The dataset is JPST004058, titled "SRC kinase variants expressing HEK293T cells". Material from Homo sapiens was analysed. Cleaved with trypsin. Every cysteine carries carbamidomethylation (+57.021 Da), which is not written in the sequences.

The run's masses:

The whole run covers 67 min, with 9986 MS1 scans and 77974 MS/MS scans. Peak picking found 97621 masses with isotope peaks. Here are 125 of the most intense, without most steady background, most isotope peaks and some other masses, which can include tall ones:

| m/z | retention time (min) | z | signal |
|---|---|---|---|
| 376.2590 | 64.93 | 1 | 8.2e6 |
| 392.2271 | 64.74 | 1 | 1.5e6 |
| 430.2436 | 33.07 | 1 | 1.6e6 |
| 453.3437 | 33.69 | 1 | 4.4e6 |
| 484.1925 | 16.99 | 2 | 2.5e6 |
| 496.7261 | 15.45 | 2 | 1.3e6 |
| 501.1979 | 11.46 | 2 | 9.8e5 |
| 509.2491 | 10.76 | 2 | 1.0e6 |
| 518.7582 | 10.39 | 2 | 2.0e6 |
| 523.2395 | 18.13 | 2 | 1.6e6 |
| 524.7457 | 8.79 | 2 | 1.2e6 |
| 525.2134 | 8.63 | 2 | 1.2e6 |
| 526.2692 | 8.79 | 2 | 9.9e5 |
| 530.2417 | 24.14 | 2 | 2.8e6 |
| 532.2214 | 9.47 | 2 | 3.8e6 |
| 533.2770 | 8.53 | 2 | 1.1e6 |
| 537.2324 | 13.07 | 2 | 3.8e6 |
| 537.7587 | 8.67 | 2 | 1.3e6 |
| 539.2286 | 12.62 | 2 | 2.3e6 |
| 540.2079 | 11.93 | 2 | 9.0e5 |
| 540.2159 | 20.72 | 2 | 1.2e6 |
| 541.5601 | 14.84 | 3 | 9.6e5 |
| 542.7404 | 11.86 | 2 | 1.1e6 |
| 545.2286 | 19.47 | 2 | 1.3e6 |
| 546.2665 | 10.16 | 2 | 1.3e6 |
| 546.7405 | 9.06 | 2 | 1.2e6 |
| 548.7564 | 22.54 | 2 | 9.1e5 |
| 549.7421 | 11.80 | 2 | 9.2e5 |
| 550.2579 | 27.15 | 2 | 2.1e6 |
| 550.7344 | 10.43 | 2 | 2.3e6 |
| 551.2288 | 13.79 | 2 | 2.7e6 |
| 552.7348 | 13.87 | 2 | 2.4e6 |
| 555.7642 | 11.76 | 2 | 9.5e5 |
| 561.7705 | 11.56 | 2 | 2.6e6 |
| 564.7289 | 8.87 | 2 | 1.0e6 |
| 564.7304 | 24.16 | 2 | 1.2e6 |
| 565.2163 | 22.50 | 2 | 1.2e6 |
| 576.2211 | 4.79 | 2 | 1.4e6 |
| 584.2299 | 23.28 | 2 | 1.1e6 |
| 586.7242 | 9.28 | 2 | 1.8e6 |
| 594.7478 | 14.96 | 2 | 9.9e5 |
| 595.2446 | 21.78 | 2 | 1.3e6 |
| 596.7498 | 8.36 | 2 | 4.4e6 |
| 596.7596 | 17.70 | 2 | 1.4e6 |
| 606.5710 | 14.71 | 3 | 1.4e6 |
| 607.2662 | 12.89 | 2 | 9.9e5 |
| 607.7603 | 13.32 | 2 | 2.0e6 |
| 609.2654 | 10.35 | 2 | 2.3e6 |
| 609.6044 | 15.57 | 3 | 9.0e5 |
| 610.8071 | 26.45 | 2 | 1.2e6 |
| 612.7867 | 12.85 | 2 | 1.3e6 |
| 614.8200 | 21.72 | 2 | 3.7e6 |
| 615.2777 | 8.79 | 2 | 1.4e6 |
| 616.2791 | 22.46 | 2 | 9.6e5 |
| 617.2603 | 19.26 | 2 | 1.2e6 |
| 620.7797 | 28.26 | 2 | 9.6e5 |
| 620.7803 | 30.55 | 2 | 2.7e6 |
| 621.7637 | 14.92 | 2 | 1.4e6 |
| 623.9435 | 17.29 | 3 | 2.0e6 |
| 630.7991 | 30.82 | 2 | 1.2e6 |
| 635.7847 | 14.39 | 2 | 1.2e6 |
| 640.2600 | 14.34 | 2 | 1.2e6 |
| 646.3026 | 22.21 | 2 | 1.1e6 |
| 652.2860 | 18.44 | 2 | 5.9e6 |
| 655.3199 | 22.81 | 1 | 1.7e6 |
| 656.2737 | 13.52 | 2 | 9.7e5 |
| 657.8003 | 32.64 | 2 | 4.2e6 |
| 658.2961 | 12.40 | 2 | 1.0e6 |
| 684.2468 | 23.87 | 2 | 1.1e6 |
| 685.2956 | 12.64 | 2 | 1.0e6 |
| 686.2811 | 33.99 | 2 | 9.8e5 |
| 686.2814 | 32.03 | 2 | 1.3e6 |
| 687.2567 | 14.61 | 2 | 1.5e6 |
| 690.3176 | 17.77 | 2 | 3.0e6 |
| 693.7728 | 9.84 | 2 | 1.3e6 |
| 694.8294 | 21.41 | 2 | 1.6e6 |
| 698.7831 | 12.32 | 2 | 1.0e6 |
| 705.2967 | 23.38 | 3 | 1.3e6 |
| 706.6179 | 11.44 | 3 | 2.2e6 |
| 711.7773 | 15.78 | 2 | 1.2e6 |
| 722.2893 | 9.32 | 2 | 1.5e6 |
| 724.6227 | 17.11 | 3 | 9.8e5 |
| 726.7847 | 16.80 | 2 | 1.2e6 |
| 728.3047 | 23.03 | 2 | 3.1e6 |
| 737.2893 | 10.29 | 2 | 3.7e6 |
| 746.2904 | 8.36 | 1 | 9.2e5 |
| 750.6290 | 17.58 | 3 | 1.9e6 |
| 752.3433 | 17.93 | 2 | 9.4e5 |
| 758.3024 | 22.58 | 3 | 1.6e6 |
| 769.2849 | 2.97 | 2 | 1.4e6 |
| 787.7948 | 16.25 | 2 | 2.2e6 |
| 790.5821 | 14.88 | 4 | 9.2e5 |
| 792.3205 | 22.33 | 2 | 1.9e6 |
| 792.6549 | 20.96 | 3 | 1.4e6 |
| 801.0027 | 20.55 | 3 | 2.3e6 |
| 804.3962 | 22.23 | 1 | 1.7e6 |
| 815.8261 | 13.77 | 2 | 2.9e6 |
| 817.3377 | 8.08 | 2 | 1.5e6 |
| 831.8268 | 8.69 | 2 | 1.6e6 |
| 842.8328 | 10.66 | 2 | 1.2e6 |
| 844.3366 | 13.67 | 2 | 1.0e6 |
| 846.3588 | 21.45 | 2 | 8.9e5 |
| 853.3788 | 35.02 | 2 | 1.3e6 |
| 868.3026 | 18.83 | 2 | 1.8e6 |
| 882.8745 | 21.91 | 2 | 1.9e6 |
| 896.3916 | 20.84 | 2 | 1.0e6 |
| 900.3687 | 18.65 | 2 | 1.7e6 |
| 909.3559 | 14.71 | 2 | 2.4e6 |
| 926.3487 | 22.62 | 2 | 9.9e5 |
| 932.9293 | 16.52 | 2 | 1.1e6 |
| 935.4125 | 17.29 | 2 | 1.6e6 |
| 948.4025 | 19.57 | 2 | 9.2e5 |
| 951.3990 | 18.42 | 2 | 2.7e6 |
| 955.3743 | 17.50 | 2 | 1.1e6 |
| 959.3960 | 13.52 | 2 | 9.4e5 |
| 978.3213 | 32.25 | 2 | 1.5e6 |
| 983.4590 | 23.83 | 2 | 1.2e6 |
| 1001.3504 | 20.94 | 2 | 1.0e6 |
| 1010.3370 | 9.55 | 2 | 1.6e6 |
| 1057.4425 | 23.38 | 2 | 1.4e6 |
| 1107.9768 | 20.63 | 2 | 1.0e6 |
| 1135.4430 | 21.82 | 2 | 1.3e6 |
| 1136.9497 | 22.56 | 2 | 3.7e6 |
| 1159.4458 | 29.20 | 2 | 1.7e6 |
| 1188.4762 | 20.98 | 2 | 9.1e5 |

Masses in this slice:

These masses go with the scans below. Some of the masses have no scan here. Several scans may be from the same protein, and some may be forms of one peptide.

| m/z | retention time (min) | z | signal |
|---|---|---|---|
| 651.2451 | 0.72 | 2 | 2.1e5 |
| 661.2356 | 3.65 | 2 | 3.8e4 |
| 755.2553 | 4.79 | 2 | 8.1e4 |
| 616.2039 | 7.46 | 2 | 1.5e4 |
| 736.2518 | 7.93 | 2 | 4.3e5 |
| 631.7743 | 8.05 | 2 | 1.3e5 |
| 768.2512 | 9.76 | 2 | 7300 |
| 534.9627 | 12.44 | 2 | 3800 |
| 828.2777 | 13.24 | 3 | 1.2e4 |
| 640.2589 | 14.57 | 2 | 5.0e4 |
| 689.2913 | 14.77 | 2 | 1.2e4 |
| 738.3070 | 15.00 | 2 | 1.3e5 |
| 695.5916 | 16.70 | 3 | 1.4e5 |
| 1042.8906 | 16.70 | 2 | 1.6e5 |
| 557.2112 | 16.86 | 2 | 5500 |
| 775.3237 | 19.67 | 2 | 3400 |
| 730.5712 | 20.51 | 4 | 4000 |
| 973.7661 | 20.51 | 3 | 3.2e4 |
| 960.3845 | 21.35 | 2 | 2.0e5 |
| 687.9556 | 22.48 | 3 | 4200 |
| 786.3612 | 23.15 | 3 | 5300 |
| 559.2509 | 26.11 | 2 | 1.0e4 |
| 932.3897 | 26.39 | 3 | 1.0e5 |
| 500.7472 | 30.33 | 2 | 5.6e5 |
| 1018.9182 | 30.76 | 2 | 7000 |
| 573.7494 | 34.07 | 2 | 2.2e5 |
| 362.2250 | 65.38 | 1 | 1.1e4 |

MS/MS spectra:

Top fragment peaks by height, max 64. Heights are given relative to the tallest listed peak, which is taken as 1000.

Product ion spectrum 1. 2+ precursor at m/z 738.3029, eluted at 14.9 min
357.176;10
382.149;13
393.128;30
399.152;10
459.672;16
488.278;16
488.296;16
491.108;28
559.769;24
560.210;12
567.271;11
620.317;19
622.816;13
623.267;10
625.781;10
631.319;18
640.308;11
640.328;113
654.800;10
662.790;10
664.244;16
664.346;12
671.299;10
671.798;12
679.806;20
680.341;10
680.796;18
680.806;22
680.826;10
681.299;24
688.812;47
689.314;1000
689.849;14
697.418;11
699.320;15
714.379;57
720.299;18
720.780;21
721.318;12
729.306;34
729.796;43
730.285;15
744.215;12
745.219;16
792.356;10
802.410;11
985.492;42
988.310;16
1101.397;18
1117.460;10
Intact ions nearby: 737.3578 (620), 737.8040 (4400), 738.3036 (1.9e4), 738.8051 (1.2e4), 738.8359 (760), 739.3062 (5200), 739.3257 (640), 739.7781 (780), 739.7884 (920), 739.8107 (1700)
Call: S(+79.97)RS(+79.97)PSSPELNNK [almost certain, 98%]
Fragment matches:
int. ELN 357.176
b_3-H3PO4 393.128
y_4 488.278
b_3 491.108
y_11++ 654.800
b_6-H3PO4 664.244
precursor-H3PO4++ 689.314
y_6 714.379
precursor-H2O++ 729.306
precursor-NH3++ 729.796
b_6-H2O 744.215
y_9 985.492
b_8 988.310
b_9 1101.397
b_10-H3PO4 1117.460

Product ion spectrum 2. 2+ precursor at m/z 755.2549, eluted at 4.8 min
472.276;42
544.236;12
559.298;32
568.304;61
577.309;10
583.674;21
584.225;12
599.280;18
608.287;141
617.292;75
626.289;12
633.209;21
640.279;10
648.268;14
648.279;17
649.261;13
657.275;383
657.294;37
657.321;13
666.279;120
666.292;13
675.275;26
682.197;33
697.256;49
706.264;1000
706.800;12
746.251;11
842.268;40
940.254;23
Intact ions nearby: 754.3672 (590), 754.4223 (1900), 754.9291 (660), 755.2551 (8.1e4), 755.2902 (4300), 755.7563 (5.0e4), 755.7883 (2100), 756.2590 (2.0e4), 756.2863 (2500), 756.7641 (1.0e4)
Call: RS(+79.97)RS(+79.97)GS(+79.97)S(+79.97)PEVK [more likely than not, 80%]
Fragment matches:
y_4 472.276
b_9-H3PO4++ 583.674
b_10-H3PO4++ 633.209
b_10++ 682.197
precursor-H3PO4++ 706.264
precursor-H2O++ 746.251
b_7-H3PO4 940.254

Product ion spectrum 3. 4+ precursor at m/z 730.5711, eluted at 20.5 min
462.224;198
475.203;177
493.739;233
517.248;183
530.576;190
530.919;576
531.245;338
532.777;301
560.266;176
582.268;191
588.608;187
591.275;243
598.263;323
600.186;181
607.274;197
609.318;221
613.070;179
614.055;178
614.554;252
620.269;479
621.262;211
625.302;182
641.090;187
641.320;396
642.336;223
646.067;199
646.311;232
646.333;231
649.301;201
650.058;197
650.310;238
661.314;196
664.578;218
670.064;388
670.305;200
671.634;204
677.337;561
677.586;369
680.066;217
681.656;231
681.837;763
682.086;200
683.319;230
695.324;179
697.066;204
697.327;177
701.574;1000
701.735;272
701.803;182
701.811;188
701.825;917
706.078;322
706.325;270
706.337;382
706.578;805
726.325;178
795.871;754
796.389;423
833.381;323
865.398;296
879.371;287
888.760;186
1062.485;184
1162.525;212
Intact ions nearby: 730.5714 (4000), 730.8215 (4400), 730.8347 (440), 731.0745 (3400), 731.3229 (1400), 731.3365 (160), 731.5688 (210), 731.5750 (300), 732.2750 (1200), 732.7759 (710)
Call: no peptide assigned

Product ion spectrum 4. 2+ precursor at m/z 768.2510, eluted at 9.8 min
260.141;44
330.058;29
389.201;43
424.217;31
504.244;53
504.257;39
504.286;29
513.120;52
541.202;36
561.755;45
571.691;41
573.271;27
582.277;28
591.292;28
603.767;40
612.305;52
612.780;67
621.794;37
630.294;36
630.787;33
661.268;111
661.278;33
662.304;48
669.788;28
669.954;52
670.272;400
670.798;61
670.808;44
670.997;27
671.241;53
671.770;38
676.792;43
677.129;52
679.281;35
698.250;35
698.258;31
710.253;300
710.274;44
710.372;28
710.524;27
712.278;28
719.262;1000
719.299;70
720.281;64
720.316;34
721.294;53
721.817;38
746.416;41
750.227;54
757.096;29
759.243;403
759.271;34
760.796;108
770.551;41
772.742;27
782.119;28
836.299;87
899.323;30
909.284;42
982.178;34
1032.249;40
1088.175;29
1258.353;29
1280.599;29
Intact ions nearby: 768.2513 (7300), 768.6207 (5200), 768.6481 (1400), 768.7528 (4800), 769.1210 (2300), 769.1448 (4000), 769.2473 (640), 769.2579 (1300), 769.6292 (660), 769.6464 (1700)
Call: ERS(+79.97)SSAS(+79.97)S(+79.97)PEMK [less likely, 20%]; or ERSS(+79.97)SAS(+79.97)S(+79.97)PEMK [less likely, 15%]; or ERSSS(+79.97)AS(+79.97)S(+79.97)PEMK [less likely, 10%]
Localization is not certain.
Fragment matches (first sequence):
y_2-H2O 260.141
y_4 504.244
y_5-H3PO4 573.271
y_5 671.241
b_6 698.250
precursor-H3PO4++ 719.262
precursor-H2O++ 759.243
y_7 909.284
b_8 1032.249
b_10 1258.353

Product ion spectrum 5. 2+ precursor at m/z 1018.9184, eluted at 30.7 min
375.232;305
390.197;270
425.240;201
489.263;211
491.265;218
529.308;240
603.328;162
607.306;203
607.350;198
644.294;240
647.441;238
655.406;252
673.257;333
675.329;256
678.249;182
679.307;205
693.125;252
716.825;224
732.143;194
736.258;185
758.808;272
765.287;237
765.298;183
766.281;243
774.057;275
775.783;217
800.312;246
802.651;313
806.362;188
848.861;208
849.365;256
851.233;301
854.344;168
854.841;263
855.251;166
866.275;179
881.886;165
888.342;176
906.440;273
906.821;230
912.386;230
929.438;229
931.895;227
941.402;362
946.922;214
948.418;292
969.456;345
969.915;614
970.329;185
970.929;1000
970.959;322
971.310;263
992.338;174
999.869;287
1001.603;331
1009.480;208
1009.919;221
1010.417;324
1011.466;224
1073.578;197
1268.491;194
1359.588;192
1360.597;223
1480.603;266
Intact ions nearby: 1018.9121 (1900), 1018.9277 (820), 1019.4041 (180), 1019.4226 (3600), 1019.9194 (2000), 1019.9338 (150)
Call: SSTEGSESSIMGNS(+79.97)IDTVR [highly likely, 85%]
Fragment matches:
y_3 375.232
b_7 678.249
b_8 765.287
y_17++ 931.895
y_8 941.402
precursor-H2O++ 1009.919
precursor-NH3++ 1010.417
y_12 1359.588
y_12 iso1 1360.597

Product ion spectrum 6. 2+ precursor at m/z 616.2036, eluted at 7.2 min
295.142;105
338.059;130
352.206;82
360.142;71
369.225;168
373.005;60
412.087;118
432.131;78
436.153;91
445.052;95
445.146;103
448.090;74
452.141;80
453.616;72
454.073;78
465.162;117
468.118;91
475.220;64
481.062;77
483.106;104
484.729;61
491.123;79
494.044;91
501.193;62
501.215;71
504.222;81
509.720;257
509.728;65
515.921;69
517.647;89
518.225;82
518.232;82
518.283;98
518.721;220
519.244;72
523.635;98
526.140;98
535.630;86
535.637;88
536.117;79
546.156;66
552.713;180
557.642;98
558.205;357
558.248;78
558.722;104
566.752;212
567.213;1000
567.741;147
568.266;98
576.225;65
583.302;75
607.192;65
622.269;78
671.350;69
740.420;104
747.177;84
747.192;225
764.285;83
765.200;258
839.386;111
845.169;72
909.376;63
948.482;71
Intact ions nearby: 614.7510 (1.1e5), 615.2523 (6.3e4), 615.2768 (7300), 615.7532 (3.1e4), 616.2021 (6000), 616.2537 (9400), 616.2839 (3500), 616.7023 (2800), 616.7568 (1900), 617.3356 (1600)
Call: HS(+79.97)CSGSS(+79.97)PPR [less likely, 30%]; or HSCS(+79.97)GSS(+79.97)PPR [less likely, 10%]; or HS(+79.97)CS(+79.97)GSSPPR [less likely, 10%]
Localization is not certain.
Fragment matches (first sequence):
y_3 369.225
precursor-H3PO4++ 567.213
precursor-H2O++ 607.192
b_7-H3PO4 765.200
b_7-H2O 845.169

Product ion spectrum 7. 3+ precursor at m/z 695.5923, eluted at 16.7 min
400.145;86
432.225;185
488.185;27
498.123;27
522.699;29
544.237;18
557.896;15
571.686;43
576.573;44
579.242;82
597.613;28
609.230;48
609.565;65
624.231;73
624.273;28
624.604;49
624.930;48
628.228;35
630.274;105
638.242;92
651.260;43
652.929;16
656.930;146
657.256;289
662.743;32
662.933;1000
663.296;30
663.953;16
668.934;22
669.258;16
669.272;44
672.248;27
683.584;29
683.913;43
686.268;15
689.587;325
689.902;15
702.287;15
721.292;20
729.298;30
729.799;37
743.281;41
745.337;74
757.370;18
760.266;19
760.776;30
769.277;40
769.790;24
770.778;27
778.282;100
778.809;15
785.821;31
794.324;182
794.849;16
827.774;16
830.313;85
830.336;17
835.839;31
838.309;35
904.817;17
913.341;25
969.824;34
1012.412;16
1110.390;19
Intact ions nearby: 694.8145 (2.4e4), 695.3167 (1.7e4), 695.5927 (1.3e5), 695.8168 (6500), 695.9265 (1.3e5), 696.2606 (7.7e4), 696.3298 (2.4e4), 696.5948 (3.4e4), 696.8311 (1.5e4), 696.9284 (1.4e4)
Call: DGSGT(+79.97)PSRHS(+79.97)LSGSS(+79.97)PGMK [highly likely, 85%]; or DGSGT(+79.97)PSRHS(+79.97)LSGS(+79.97)SPGMK [less likely, 10%]
Localization is not certain.
Fragment matches (first sequence):
b_5-H3PO4 400.145
y_4 432.225
b_9++ 488.185
b_5 498.123
b_10-H3PO4++ 522.699
b_10++ 571.686
b_11-H3PO4++ 579.242
y_16+++ 609.230
y_16+++ iso1 609.565
y_11++ 624.231
b_11++ 628.228
y_17+++ 638.242
b_13-H3PO4++ 651.260
b_12-H2O++ 662.743
precursor-H3PO4+++ 662.933
y_6 686.268
precursor-H2O+++ 689.587
y_12++ 702.287
y_7 743.281
y_14-H3PO4++ 745.337
b_15-H3PO4++ 778.282
y_14-NH3++ 785.821
y_14++ 794.324
y_8 830.313
y_15-H3PO4++ 835.839
b_8 838.309
y_16-NH3++ 904.817
y_16++ 913.341
b_18++ 969.824
y_10-H3PO4 1012.412
y_10 1110.390

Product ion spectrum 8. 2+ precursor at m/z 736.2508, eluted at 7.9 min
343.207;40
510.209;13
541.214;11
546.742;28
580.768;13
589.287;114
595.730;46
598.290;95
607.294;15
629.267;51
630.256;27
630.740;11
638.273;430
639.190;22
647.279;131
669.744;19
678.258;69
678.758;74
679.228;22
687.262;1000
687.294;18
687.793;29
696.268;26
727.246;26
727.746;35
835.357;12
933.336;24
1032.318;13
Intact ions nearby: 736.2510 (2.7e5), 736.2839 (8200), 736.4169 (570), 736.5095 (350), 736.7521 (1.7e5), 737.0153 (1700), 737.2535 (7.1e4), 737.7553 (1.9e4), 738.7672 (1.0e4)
Call: GGS(+79.97)GYHS(+79.97)RS(+79.97)PAR [more likely than not, 80%]; or GGS(+79.97)GY(+79.97)HSRS(+79.97)PAR [less likely, 5%]
Localization is not certain.
Fragment matches (first sequence):
y_3 343.207
y_4 510.209
b_6-H3PO4 541.214
y_9-H3PO4++ 546.742
y_9++ 595.730
b_6 639.190
y_10++ 679.228
precursor-H3PO4++ 687.262
precursor-H2O++ 727.246
precursor-NH3++ 727.746

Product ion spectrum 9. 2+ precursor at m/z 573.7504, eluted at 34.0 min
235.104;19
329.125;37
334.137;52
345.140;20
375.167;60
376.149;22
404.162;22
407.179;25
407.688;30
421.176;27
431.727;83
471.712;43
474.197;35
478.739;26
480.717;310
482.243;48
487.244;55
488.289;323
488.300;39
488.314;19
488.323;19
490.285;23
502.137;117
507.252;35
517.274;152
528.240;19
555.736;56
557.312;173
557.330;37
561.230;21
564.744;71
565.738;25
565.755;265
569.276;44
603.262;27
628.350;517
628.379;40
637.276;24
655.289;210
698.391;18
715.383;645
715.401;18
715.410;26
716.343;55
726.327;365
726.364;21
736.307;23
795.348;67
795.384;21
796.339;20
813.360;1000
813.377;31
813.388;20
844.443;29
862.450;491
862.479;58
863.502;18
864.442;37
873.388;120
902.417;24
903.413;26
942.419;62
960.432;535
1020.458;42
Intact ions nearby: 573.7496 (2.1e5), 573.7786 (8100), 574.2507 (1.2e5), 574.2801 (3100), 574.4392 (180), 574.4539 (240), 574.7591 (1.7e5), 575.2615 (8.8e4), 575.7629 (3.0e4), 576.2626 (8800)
Call: GEFSAS(+79.97)PMLK [almost certain, 99%]
Fragment matches:
b_3 334.137
y_7++ 407.179
b_4 421.176
y_8-H3PO4++ 431.727
y_8-H2O++ 471.712
b_5-H2O 474.197
y_8++ 480.717
y_4 488.289
y_5-H3PO4 557.312
b_6-H3PO4 561.230
precursor-H2O++ 564.744
y_6-H3PO4 628.350
y_5-H2O 637.276
y_5 655.289
y_7-H3PO4 715.383
y_6 726.327
y_7-H2O 795.348
y_7-NH3 796.339
y_7 813.360
y_8-H3PO4 862.450
b_9-H3PO4 902.417
b_9-H3PO4 iso1 903.413
y_8-H2O 942.419
y_8 960.432

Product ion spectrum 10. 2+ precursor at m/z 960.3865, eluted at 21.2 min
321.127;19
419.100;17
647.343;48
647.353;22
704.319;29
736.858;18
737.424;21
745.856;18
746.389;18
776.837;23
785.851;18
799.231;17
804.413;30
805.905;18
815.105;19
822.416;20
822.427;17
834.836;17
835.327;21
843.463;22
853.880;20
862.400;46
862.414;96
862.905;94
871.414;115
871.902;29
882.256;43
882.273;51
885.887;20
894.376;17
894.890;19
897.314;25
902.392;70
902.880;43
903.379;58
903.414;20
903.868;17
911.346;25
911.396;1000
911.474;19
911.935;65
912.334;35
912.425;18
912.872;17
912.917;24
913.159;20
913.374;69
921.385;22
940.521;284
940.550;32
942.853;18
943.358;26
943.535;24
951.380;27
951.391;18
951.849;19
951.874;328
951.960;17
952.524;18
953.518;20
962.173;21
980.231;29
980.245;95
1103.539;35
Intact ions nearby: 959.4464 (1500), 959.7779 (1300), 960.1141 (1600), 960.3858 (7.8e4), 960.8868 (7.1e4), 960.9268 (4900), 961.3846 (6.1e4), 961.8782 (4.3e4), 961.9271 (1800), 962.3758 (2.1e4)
Call: NHS(+79.97)GS(+79.97)RT(+79.97)PPVALNSSR [about even, 55%]
Fragment matches:
b_3-H3PO4 321.127
b_3 419.100
y_6 647.343
y_14-H3PO4++ 785.851
b_6 799.231
y_14++ 834.836
y_8 843.463
b_7-H3PO4 882.273
precursor-H3PO4++ 911.396
y_9 940.521
precursor-H2O++ 951.380
precursor-NH3++ 951.874
b_7 980.245
y_10-H2O 1103.539

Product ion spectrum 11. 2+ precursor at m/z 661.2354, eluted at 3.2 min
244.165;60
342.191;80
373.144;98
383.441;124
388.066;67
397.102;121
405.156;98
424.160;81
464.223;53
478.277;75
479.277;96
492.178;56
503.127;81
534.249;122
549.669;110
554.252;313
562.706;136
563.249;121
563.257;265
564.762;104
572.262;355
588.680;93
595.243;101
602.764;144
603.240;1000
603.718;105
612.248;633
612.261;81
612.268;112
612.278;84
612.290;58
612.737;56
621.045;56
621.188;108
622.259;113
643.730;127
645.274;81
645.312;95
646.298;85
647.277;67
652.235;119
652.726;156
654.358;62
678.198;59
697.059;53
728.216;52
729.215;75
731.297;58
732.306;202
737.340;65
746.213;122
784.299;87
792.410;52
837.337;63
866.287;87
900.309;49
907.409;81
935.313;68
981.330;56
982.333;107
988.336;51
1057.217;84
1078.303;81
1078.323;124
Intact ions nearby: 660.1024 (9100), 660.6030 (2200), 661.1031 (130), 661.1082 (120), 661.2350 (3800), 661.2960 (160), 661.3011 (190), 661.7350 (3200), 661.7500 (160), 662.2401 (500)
Call: (-17.03)-QSHS(+79.97)SSS(+79.97)PHPK [more likely than not, 70%]; or (-17.03)-QS(+79.97)HSSSS(+79.97)PHPK [less likely, 15%]; or (-17.03)-QSHSS(+79.97)SS(+79.97)PHPK [less likely, 5%]
Localization is not certain.
Fragment matches (first sequence):
y_2 244.165
b_4-H3PO4 405.156
y_4 478.277
b_5-H3PO4 492.178
b_4 503.127
precursor-H3PO4++ 612.248
y_5 645.274
precursor-NH3++ 652.726
y_6 732.306
b_7-H3PO4 746.213
b_9 1078.303

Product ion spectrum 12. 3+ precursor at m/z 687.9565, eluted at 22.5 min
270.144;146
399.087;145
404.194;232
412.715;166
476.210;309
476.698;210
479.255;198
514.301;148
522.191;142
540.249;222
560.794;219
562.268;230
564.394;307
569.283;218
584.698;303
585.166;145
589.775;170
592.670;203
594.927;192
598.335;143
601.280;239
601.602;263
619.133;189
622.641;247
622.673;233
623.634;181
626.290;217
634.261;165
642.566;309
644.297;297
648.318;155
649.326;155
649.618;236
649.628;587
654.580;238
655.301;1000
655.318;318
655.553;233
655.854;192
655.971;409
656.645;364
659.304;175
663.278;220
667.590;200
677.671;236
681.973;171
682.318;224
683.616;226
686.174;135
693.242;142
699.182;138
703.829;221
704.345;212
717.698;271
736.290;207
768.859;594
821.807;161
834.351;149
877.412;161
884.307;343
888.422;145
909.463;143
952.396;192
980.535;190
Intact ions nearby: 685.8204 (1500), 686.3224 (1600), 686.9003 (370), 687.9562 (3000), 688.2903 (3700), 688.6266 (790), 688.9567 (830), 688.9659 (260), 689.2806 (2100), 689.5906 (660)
Call: S(+79.97)GSSQELDVKPSAS(+79.97)PQER [less likely, 20%]; or SGSS(+79.97)QELDVKPSAS(+79.97)PQER [less likely, 15%]; or SGS(+79.97)SQELDVKPSAS(+79.97)PQER [less likely, 10%]
Localization is not certain.
Fragment matches (first sequence):
b_4 399.087
y_9++ 540.249
y_10++ 589.775
precursor-H3PO4+++ 655.301
y_12++ 703.829
b_8 884.307

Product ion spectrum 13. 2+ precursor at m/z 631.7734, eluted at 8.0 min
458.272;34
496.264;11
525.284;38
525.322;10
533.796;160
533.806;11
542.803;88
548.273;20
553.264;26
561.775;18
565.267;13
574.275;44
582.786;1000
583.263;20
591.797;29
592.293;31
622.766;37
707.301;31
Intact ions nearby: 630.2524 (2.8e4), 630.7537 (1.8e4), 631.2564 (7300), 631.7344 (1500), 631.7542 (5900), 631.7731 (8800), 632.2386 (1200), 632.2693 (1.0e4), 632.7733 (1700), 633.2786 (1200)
Call: S(+79.97)RSRAS(+79.97)PVSR [about even, 40%]; or SRS(+79.97)RAS(+79.97)PVSR [less likely, 10%]; or S(+79.97)RS(+79.97)RASPVSR [less likely, 5%]
Localization is not certain.
Fragment matches (first sequence):
y_4 458.272
y_9++ 548.273
precursor-H3PO4++ 582.786
precursor-H2O++ 622.766
b_6-H3PO4 707.301

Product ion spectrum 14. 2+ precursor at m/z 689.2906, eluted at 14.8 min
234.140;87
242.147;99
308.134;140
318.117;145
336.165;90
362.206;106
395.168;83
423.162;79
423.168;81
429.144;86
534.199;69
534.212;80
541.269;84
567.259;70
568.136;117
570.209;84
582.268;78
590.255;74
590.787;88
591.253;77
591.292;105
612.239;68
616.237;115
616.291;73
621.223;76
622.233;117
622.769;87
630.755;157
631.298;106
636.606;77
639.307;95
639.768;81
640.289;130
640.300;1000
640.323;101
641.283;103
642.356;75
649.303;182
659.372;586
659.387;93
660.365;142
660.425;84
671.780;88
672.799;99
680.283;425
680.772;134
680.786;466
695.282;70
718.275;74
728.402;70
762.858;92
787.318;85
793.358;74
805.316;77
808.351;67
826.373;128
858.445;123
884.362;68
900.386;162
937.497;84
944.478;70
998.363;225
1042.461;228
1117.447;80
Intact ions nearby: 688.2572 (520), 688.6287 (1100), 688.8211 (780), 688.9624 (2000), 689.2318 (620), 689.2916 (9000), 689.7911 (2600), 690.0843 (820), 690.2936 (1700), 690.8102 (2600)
Call: (-17.03)-QSHSES(+79.97)PSLQSK [almost certain, 99%]
Fragment matches:
y_2 234.140
a_3 308.134
b_3-H2O 318.117
y_3 362.206
a_4 395.168
b_4 423.162
b_5-H2O 534.199
y_10-H3PO4++ 541.269
y_10++ 590.255
b_11++ 616.237
b_6-H3PO4 621.223
precursor-H3PO4++ 640.300
y_6-NH3 642.356
y_6 659.372
precursor-H2O++ 680.283
precursor-NH3++ 680.772
precursor-H2O++ iso1 680.786
b_7-H3PO4 718.275
y_7-H3PO4 728.402
b_8-H3PO4 805.316
y_7-H2O 808.351
y_7 826.373
y_9-H3PO4 944.478
b_9-H2O 998.363
y_9 1042.461

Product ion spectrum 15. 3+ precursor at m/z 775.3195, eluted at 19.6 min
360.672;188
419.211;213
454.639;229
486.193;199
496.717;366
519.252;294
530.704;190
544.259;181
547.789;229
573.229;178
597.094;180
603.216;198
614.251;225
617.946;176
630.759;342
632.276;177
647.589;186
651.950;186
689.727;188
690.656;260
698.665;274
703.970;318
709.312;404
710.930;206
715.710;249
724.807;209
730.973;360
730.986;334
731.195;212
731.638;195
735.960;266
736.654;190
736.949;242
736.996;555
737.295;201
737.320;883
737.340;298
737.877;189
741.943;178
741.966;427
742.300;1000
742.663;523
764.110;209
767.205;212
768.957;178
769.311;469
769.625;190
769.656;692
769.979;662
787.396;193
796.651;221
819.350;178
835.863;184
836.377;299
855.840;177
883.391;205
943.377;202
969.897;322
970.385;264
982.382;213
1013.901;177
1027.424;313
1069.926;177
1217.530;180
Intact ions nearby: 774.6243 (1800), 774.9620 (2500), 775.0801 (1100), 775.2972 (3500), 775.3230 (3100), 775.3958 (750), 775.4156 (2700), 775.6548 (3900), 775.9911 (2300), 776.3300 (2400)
Call: no peptide assigned

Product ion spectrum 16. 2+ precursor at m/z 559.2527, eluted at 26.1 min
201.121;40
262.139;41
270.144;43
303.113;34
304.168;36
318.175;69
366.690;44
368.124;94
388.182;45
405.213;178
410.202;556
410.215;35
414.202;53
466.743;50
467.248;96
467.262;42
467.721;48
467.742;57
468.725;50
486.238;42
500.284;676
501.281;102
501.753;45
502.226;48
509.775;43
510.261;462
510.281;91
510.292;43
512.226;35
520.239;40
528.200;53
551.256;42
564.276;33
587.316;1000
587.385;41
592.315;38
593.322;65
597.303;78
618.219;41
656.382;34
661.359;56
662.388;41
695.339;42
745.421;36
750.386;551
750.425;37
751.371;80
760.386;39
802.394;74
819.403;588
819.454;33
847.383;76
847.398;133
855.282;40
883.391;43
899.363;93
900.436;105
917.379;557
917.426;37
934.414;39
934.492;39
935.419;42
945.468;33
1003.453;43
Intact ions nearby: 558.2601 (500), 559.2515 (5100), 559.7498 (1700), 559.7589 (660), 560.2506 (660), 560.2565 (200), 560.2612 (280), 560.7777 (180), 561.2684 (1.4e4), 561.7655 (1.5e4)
Call: SLS(+79.97)YSPVER [almost certain, 99%]
Fragment matches:
b_2 201.121
b_3-H3PO4 270.144
y_6-H2O++ 366.690
b_3 368.124
y_7-H3PO4++ 410.202
y_8-H3PO4++ 466.743
y_4 500.284
precursor-H3PO4++ 510.261
b_5-H3PO4 520.239
y_5 587.316
b_5 618.219
y_6 750.386
y_7-H3PO4 819.403
y_7-H2O 899.363
y_7 917.379

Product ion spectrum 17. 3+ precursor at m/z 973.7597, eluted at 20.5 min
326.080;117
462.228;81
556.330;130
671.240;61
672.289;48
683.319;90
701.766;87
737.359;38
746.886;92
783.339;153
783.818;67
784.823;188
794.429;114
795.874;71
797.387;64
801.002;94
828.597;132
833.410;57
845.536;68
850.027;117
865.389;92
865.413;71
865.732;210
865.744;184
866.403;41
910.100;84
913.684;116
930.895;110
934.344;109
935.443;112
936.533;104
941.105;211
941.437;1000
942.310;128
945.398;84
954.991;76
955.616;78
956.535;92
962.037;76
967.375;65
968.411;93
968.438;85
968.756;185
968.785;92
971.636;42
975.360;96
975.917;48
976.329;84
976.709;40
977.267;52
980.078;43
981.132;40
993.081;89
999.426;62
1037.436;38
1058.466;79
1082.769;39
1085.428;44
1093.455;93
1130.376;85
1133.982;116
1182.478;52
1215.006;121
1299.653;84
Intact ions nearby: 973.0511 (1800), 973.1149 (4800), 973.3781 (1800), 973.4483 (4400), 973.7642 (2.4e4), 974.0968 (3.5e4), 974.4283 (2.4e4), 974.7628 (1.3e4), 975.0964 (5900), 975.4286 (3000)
Call: SGT(+79.97)PPRQGSITS(+79.97)PQANEQSVT(+79.97)PQRR [less likely, 25%]; or S(+79.97)GTPPRQGSITS(+79.97)PQANEQSVT(+79.97)PQRR [less likely, 25%]; or SGT(+79.97)PPRQGSITS(+79.97)PQANEQS(+79.97)VTPQRR [less likely, 10%]; or S(+79.97)GTPPRQGSITS(+79.97)PQANEQS(+79.97)VTPQRR [less likely, 10%]
Localization is not certain.
Fragment matches (first sequence):
b_3 326.080
y_7++ 462.228
y_4 556.330
y_11++ 683.319
y_5 737.359
y_13-H3PO4++ 746.886
y_13++ 795.874
precursor-H3PO4+++ 941.105
y_18++ 1058.466
b_21++ 1182.478

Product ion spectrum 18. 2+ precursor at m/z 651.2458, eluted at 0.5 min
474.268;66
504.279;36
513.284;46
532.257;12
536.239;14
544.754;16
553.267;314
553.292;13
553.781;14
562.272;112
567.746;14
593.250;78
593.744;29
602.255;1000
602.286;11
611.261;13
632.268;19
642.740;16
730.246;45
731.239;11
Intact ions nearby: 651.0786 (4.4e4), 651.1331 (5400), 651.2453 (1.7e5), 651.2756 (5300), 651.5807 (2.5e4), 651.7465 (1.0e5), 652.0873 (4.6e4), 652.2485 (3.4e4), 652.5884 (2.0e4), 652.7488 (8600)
Call: S(+79.97)RS(+79.97)RT(+79.97)PTTR [about even, 45%]
Fragment matches:
y_4 474.268
y_8++ 567.746
precursor-H3PO4++ 602.255
precursor-NH3++ 642.740
b_5-H3PO4 730.246

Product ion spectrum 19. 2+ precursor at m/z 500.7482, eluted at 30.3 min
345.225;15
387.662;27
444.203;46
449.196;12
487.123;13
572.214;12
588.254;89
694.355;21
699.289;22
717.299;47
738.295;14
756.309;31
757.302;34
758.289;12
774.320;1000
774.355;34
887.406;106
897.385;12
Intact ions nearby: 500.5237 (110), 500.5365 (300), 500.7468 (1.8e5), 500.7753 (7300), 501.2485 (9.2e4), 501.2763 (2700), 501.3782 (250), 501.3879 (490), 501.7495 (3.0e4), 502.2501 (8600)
Call: LIGEY(+79.97)GLR [almost certain, 99%]
Fragment matches:
y_3 345.225
y_6++ 387.662
y_7++ 444.203
int. GEY(+79.97)G 487.123
y_4 588.254
y_5-H2O 699.289
y_5 717.299
y_6-H2O 756.309
y_6-NH3 757.302
y_6 774.320
y_7 887.406

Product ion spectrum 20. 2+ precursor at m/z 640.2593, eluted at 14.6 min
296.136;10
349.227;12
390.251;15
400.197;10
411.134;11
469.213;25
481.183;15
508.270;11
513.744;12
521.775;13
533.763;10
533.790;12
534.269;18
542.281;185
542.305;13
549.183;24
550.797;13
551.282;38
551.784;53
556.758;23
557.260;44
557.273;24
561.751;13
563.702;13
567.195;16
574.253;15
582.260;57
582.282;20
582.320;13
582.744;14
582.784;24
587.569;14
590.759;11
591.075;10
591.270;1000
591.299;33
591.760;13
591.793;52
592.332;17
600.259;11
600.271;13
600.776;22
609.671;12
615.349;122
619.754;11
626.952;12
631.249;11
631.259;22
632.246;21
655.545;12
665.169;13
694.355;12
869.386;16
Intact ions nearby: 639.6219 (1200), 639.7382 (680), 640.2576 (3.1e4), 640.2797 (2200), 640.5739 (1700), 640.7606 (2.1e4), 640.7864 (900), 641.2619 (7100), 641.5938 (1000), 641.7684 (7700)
Call: S(+79.97)SRSS(+79.97)PELTR [more likely than not, 75%]; or SS(+79.97)RSS(+79.97)PELTR [less likely, 10%]
Localization is not certain.
Fragment matches (first sequence):
b_4-H3PO4 400.197
b_3 411.134
y_9++ 556.758
b_5-H3PO4 567.195
precursor-H3PO4++ 591.270
y_5 615.349
precursor-H2O++ 631.249
b_5 665.169
y_7 869.386

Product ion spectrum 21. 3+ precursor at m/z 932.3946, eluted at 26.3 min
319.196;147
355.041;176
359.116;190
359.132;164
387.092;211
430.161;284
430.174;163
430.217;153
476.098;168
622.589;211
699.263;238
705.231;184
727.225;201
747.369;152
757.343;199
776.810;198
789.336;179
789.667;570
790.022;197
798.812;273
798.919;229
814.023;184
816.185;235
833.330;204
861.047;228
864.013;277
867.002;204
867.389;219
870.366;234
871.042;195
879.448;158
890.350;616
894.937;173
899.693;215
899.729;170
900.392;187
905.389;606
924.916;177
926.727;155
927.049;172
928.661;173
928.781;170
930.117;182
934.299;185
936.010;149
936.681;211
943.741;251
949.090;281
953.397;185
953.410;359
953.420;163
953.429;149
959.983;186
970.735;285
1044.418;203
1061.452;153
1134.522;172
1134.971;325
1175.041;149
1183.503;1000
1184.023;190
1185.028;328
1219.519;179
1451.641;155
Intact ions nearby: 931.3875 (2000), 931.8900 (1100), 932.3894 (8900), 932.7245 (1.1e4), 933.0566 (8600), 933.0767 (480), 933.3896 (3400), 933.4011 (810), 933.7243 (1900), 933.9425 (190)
Call: GEGDAPFSEPGTTSTQRPS(+79.97)S(+79.97)PETATK [about even, 40%]; or GEGDAPFSEPGTTS(+79.97)TQRPSS(+79.97)PETATK [less likely, 10%]; or GEGDAPFSEPGTTSTQRPSS(+79.97)PET(+79.97)ATK [less likely, 10%]; or GEGDAPFSEPGTTST(+79.97)QRPSS(+79.97)PETATK [less likely, 5%]
Localization is not certain.
Fragment matches (first sequence):
y_3 319.196
b_4 359.116
b_5 430.161
y_24+++ 870.366
b_9 890.350
precursor-H3PO4+++ 899.729
precursor-NH3+++ 926.727
y_17++ 953.410
b_11 1044.418
y_19++ 1061.452
y_21-H3PO4++ 1134.522
y_20++ 1134.971
y_21++ 1183.503
y_13-H3PO4 1451.641

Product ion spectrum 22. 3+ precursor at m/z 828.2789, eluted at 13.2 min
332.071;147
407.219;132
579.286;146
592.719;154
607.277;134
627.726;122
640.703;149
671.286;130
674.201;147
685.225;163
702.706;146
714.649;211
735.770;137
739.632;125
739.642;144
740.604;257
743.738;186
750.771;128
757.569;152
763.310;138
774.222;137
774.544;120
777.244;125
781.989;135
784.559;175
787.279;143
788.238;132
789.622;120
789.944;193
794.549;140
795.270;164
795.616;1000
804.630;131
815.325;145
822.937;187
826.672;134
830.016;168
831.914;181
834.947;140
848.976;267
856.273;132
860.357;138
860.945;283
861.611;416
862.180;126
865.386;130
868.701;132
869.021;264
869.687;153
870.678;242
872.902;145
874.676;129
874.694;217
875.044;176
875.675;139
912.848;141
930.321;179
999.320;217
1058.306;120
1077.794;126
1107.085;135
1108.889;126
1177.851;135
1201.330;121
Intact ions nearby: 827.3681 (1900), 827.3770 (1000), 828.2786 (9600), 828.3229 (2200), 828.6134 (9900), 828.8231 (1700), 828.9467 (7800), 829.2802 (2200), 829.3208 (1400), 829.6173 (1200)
Call: unidentified

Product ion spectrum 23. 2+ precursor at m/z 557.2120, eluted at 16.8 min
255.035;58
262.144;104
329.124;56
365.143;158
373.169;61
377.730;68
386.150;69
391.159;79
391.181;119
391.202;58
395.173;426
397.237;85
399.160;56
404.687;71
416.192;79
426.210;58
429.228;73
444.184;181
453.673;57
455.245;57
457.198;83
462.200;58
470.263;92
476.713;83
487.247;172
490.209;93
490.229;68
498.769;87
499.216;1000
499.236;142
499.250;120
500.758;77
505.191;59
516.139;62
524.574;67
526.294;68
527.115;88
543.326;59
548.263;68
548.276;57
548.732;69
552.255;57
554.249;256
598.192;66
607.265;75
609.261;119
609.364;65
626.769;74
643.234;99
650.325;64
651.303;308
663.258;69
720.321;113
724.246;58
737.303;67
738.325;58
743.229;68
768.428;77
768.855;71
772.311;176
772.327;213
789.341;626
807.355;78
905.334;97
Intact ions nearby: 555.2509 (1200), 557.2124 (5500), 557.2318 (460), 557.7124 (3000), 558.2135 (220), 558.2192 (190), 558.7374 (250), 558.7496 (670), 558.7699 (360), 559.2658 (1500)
Call: (-17.03)-QPSS(+79.97)PYEDK [about even, 60%]; or (-17.03)-QPS(+79.97)SPYEDK [less likely, 35%]
Localization is not certain.
Fragment matches (first sequence):
y_2 262.144
y_3 391.181
b_5-H3PO4 462.200
y_4 554.249
y_5 651.303
y_6-H3PO4 720.321
y_7-H3PO4 807.355
y_7 905.334

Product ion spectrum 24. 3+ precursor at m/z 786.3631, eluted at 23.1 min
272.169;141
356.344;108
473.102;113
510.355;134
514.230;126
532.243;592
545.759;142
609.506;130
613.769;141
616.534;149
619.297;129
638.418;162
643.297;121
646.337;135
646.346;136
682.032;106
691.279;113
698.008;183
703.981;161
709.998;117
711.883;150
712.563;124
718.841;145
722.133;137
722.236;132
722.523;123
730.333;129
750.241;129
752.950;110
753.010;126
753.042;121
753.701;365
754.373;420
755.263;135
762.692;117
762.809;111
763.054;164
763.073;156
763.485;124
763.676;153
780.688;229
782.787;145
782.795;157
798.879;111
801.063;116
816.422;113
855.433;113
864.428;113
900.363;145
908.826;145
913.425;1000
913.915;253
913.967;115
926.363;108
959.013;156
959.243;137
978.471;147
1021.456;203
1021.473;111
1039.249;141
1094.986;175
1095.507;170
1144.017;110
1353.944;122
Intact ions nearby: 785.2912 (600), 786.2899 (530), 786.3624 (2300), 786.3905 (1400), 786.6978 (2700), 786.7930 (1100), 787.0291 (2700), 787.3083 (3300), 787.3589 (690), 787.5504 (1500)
Call: APFSEPGTTSTQRPSS(+79.97)PETATK [about even, 40%]; or APFSEPGTTSTQRPS(+79.97)SPETATK [less likely, 10%]
Localization is not certain.
Fragment matches (first sequence):
b_5-H2O 514.230
b_5 532.243
y_6 646.337
y_20+++ 730.333
precursor-H3PO4+++ 753.701
precursor-NH3+++ 780.688
y_17-H3PO4++ 864.428
y_8 900.363
y_17++ 913.425
y_19++ 1021.456
y_20++ 1094.986

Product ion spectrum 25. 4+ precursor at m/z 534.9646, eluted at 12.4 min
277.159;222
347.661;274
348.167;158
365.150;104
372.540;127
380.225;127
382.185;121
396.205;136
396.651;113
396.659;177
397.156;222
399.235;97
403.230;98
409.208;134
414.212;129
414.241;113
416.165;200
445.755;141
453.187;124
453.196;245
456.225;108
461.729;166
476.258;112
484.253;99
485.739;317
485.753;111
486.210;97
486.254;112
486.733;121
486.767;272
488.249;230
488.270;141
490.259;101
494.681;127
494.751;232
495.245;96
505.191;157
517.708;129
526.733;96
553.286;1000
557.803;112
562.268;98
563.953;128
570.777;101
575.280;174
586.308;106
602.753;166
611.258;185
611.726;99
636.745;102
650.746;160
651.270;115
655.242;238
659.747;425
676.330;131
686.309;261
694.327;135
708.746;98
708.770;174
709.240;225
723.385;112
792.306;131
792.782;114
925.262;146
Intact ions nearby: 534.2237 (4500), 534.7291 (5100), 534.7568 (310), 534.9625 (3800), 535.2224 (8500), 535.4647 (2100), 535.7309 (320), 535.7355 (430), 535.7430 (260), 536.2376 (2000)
Call: not identified

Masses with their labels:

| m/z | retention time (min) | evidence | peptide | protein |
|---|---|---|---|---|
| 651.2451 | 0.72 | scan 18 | S(+79.97)RS(+79.97)RT(+79.97)PTTR (only a guess) | SRRM2, if the peptide is right |
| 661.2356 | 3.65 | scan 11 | (-17.03)-QSHS(+79.97)SSS(+79.97)PHPK (site uncertain) | SRRM2 |
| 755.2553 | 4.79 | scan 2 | RS(+79.97)RS(+79.97)GS(+79.97)S(+79.97)PEVK (uncertain) | SRRM2, if the peptide is right |
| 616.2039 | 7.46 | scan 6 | HS(+79.97)CSGSS(+79.97)PPR (only a guess) | SRRM2, if the peptide is right |
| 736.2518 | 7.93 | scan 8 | GGS(+79.97)GYHS(+79.97)RS(+79.97)PAR (site uncertain) | SRRM2 |
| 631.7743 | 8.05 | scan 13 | S(+79.97)RSRAS(+79.97)PVSR (only a guess) | SRRM2, if the peptide is right |
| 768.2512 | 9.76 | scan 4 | ERS(+79.97)SSAS(+79.97)S(+79.97)PEMK (only a guess) | SRRM2, if the peptide is right |
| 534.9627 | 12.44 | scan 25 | unassigned | - |
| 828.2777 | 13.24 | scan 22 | unassigned | - |
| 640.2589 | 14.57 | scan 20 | S(+79.97)SRSS(+79.97)PELTR (site uncertain) | SRRM2 |
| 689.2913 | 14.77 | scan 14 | (-17.03)-QSHSES(+79.97)PSLQSK | SRRM2 |
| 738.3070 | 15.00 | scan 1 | S(+79.97)RS(+79.97)PSSPELNNK | SRRM2 |
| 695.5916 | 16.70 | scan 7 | DGSGT(+79.97)PSRHS(+79.97)LSGSS(+79.97)PGMK (site uncertain) | SRRM2 |
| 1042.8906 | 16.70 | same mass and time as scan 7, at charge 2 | DGSGT(+79.97)PSRHS(+79.97)LSGSS(+79.97)PGMK (site uncertain) | SRRM2 |
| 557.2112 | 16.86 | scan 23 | (-17.03)-QPSS(+79.97)PYEDK (site uncertain) | SRRM2 |
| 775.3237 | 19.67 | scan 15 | unassigned | - |
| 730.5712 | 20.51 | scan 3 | unassigned | - |
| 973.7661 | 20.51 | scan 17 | SGT(+79.97)PPRQGSITS(+79.97)PQANEQSVT(+79.97)PQRR (only a guess) | SRRM2, if the peptide is right |
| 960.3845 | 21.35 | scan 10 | NHS(+79.97)GS(+79.97)RT(+79.97)PPVALNSSR (uncertain) | SRRM2, if the peptide is right |
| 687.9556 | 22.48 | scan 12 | S(+79.97)GSSQELDVKPSAS(+79.97)PQER (only a guess) | SRRM2, if the peptide is right |
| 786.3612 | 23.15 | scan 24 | APFSEPGTTSTQRPSS(+79.97)PETATK (only a guess) | SRRM2, if the peptide is right |
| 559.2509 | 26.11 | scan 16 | SLS(+79.97)YSPVER | SRRM2 |
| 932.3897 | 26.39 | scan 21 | GEGDAPFSEPGTTSTQRPS(+79.97)S(+79.97)PETATK (only a guess) | SRRM2, if the peptide is right |
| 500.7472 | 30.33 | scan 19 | LIGEY(+79.97)GLR | RPS9 |
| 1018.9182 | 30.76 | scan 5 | SSTEGSESSIMGNS(+79.97)IDTVR | CEP97 |
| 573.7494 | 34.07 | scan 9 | GEFSAS(+79.97)PMLK | SRRM2 |
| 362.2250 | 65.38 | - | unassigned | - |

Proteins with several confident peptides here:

- Scans 1, 7, 8, 9, 11, 14, 16, 20 and 23: 9 peptides of Serine/arginine repetitive matrix protein 2 (SRRM2, Q9UQ35). These scans cover residues 330-338, 833-843, 1078-1089, 1119-1128, 1449-1467, 1497-1508, 1690-1699, 1816-1827 and 2690-2698 of its 2752 residues. Scans 2, 4, 6, 10, 12, 13, 17, 18, 21 and 24 may belong here too.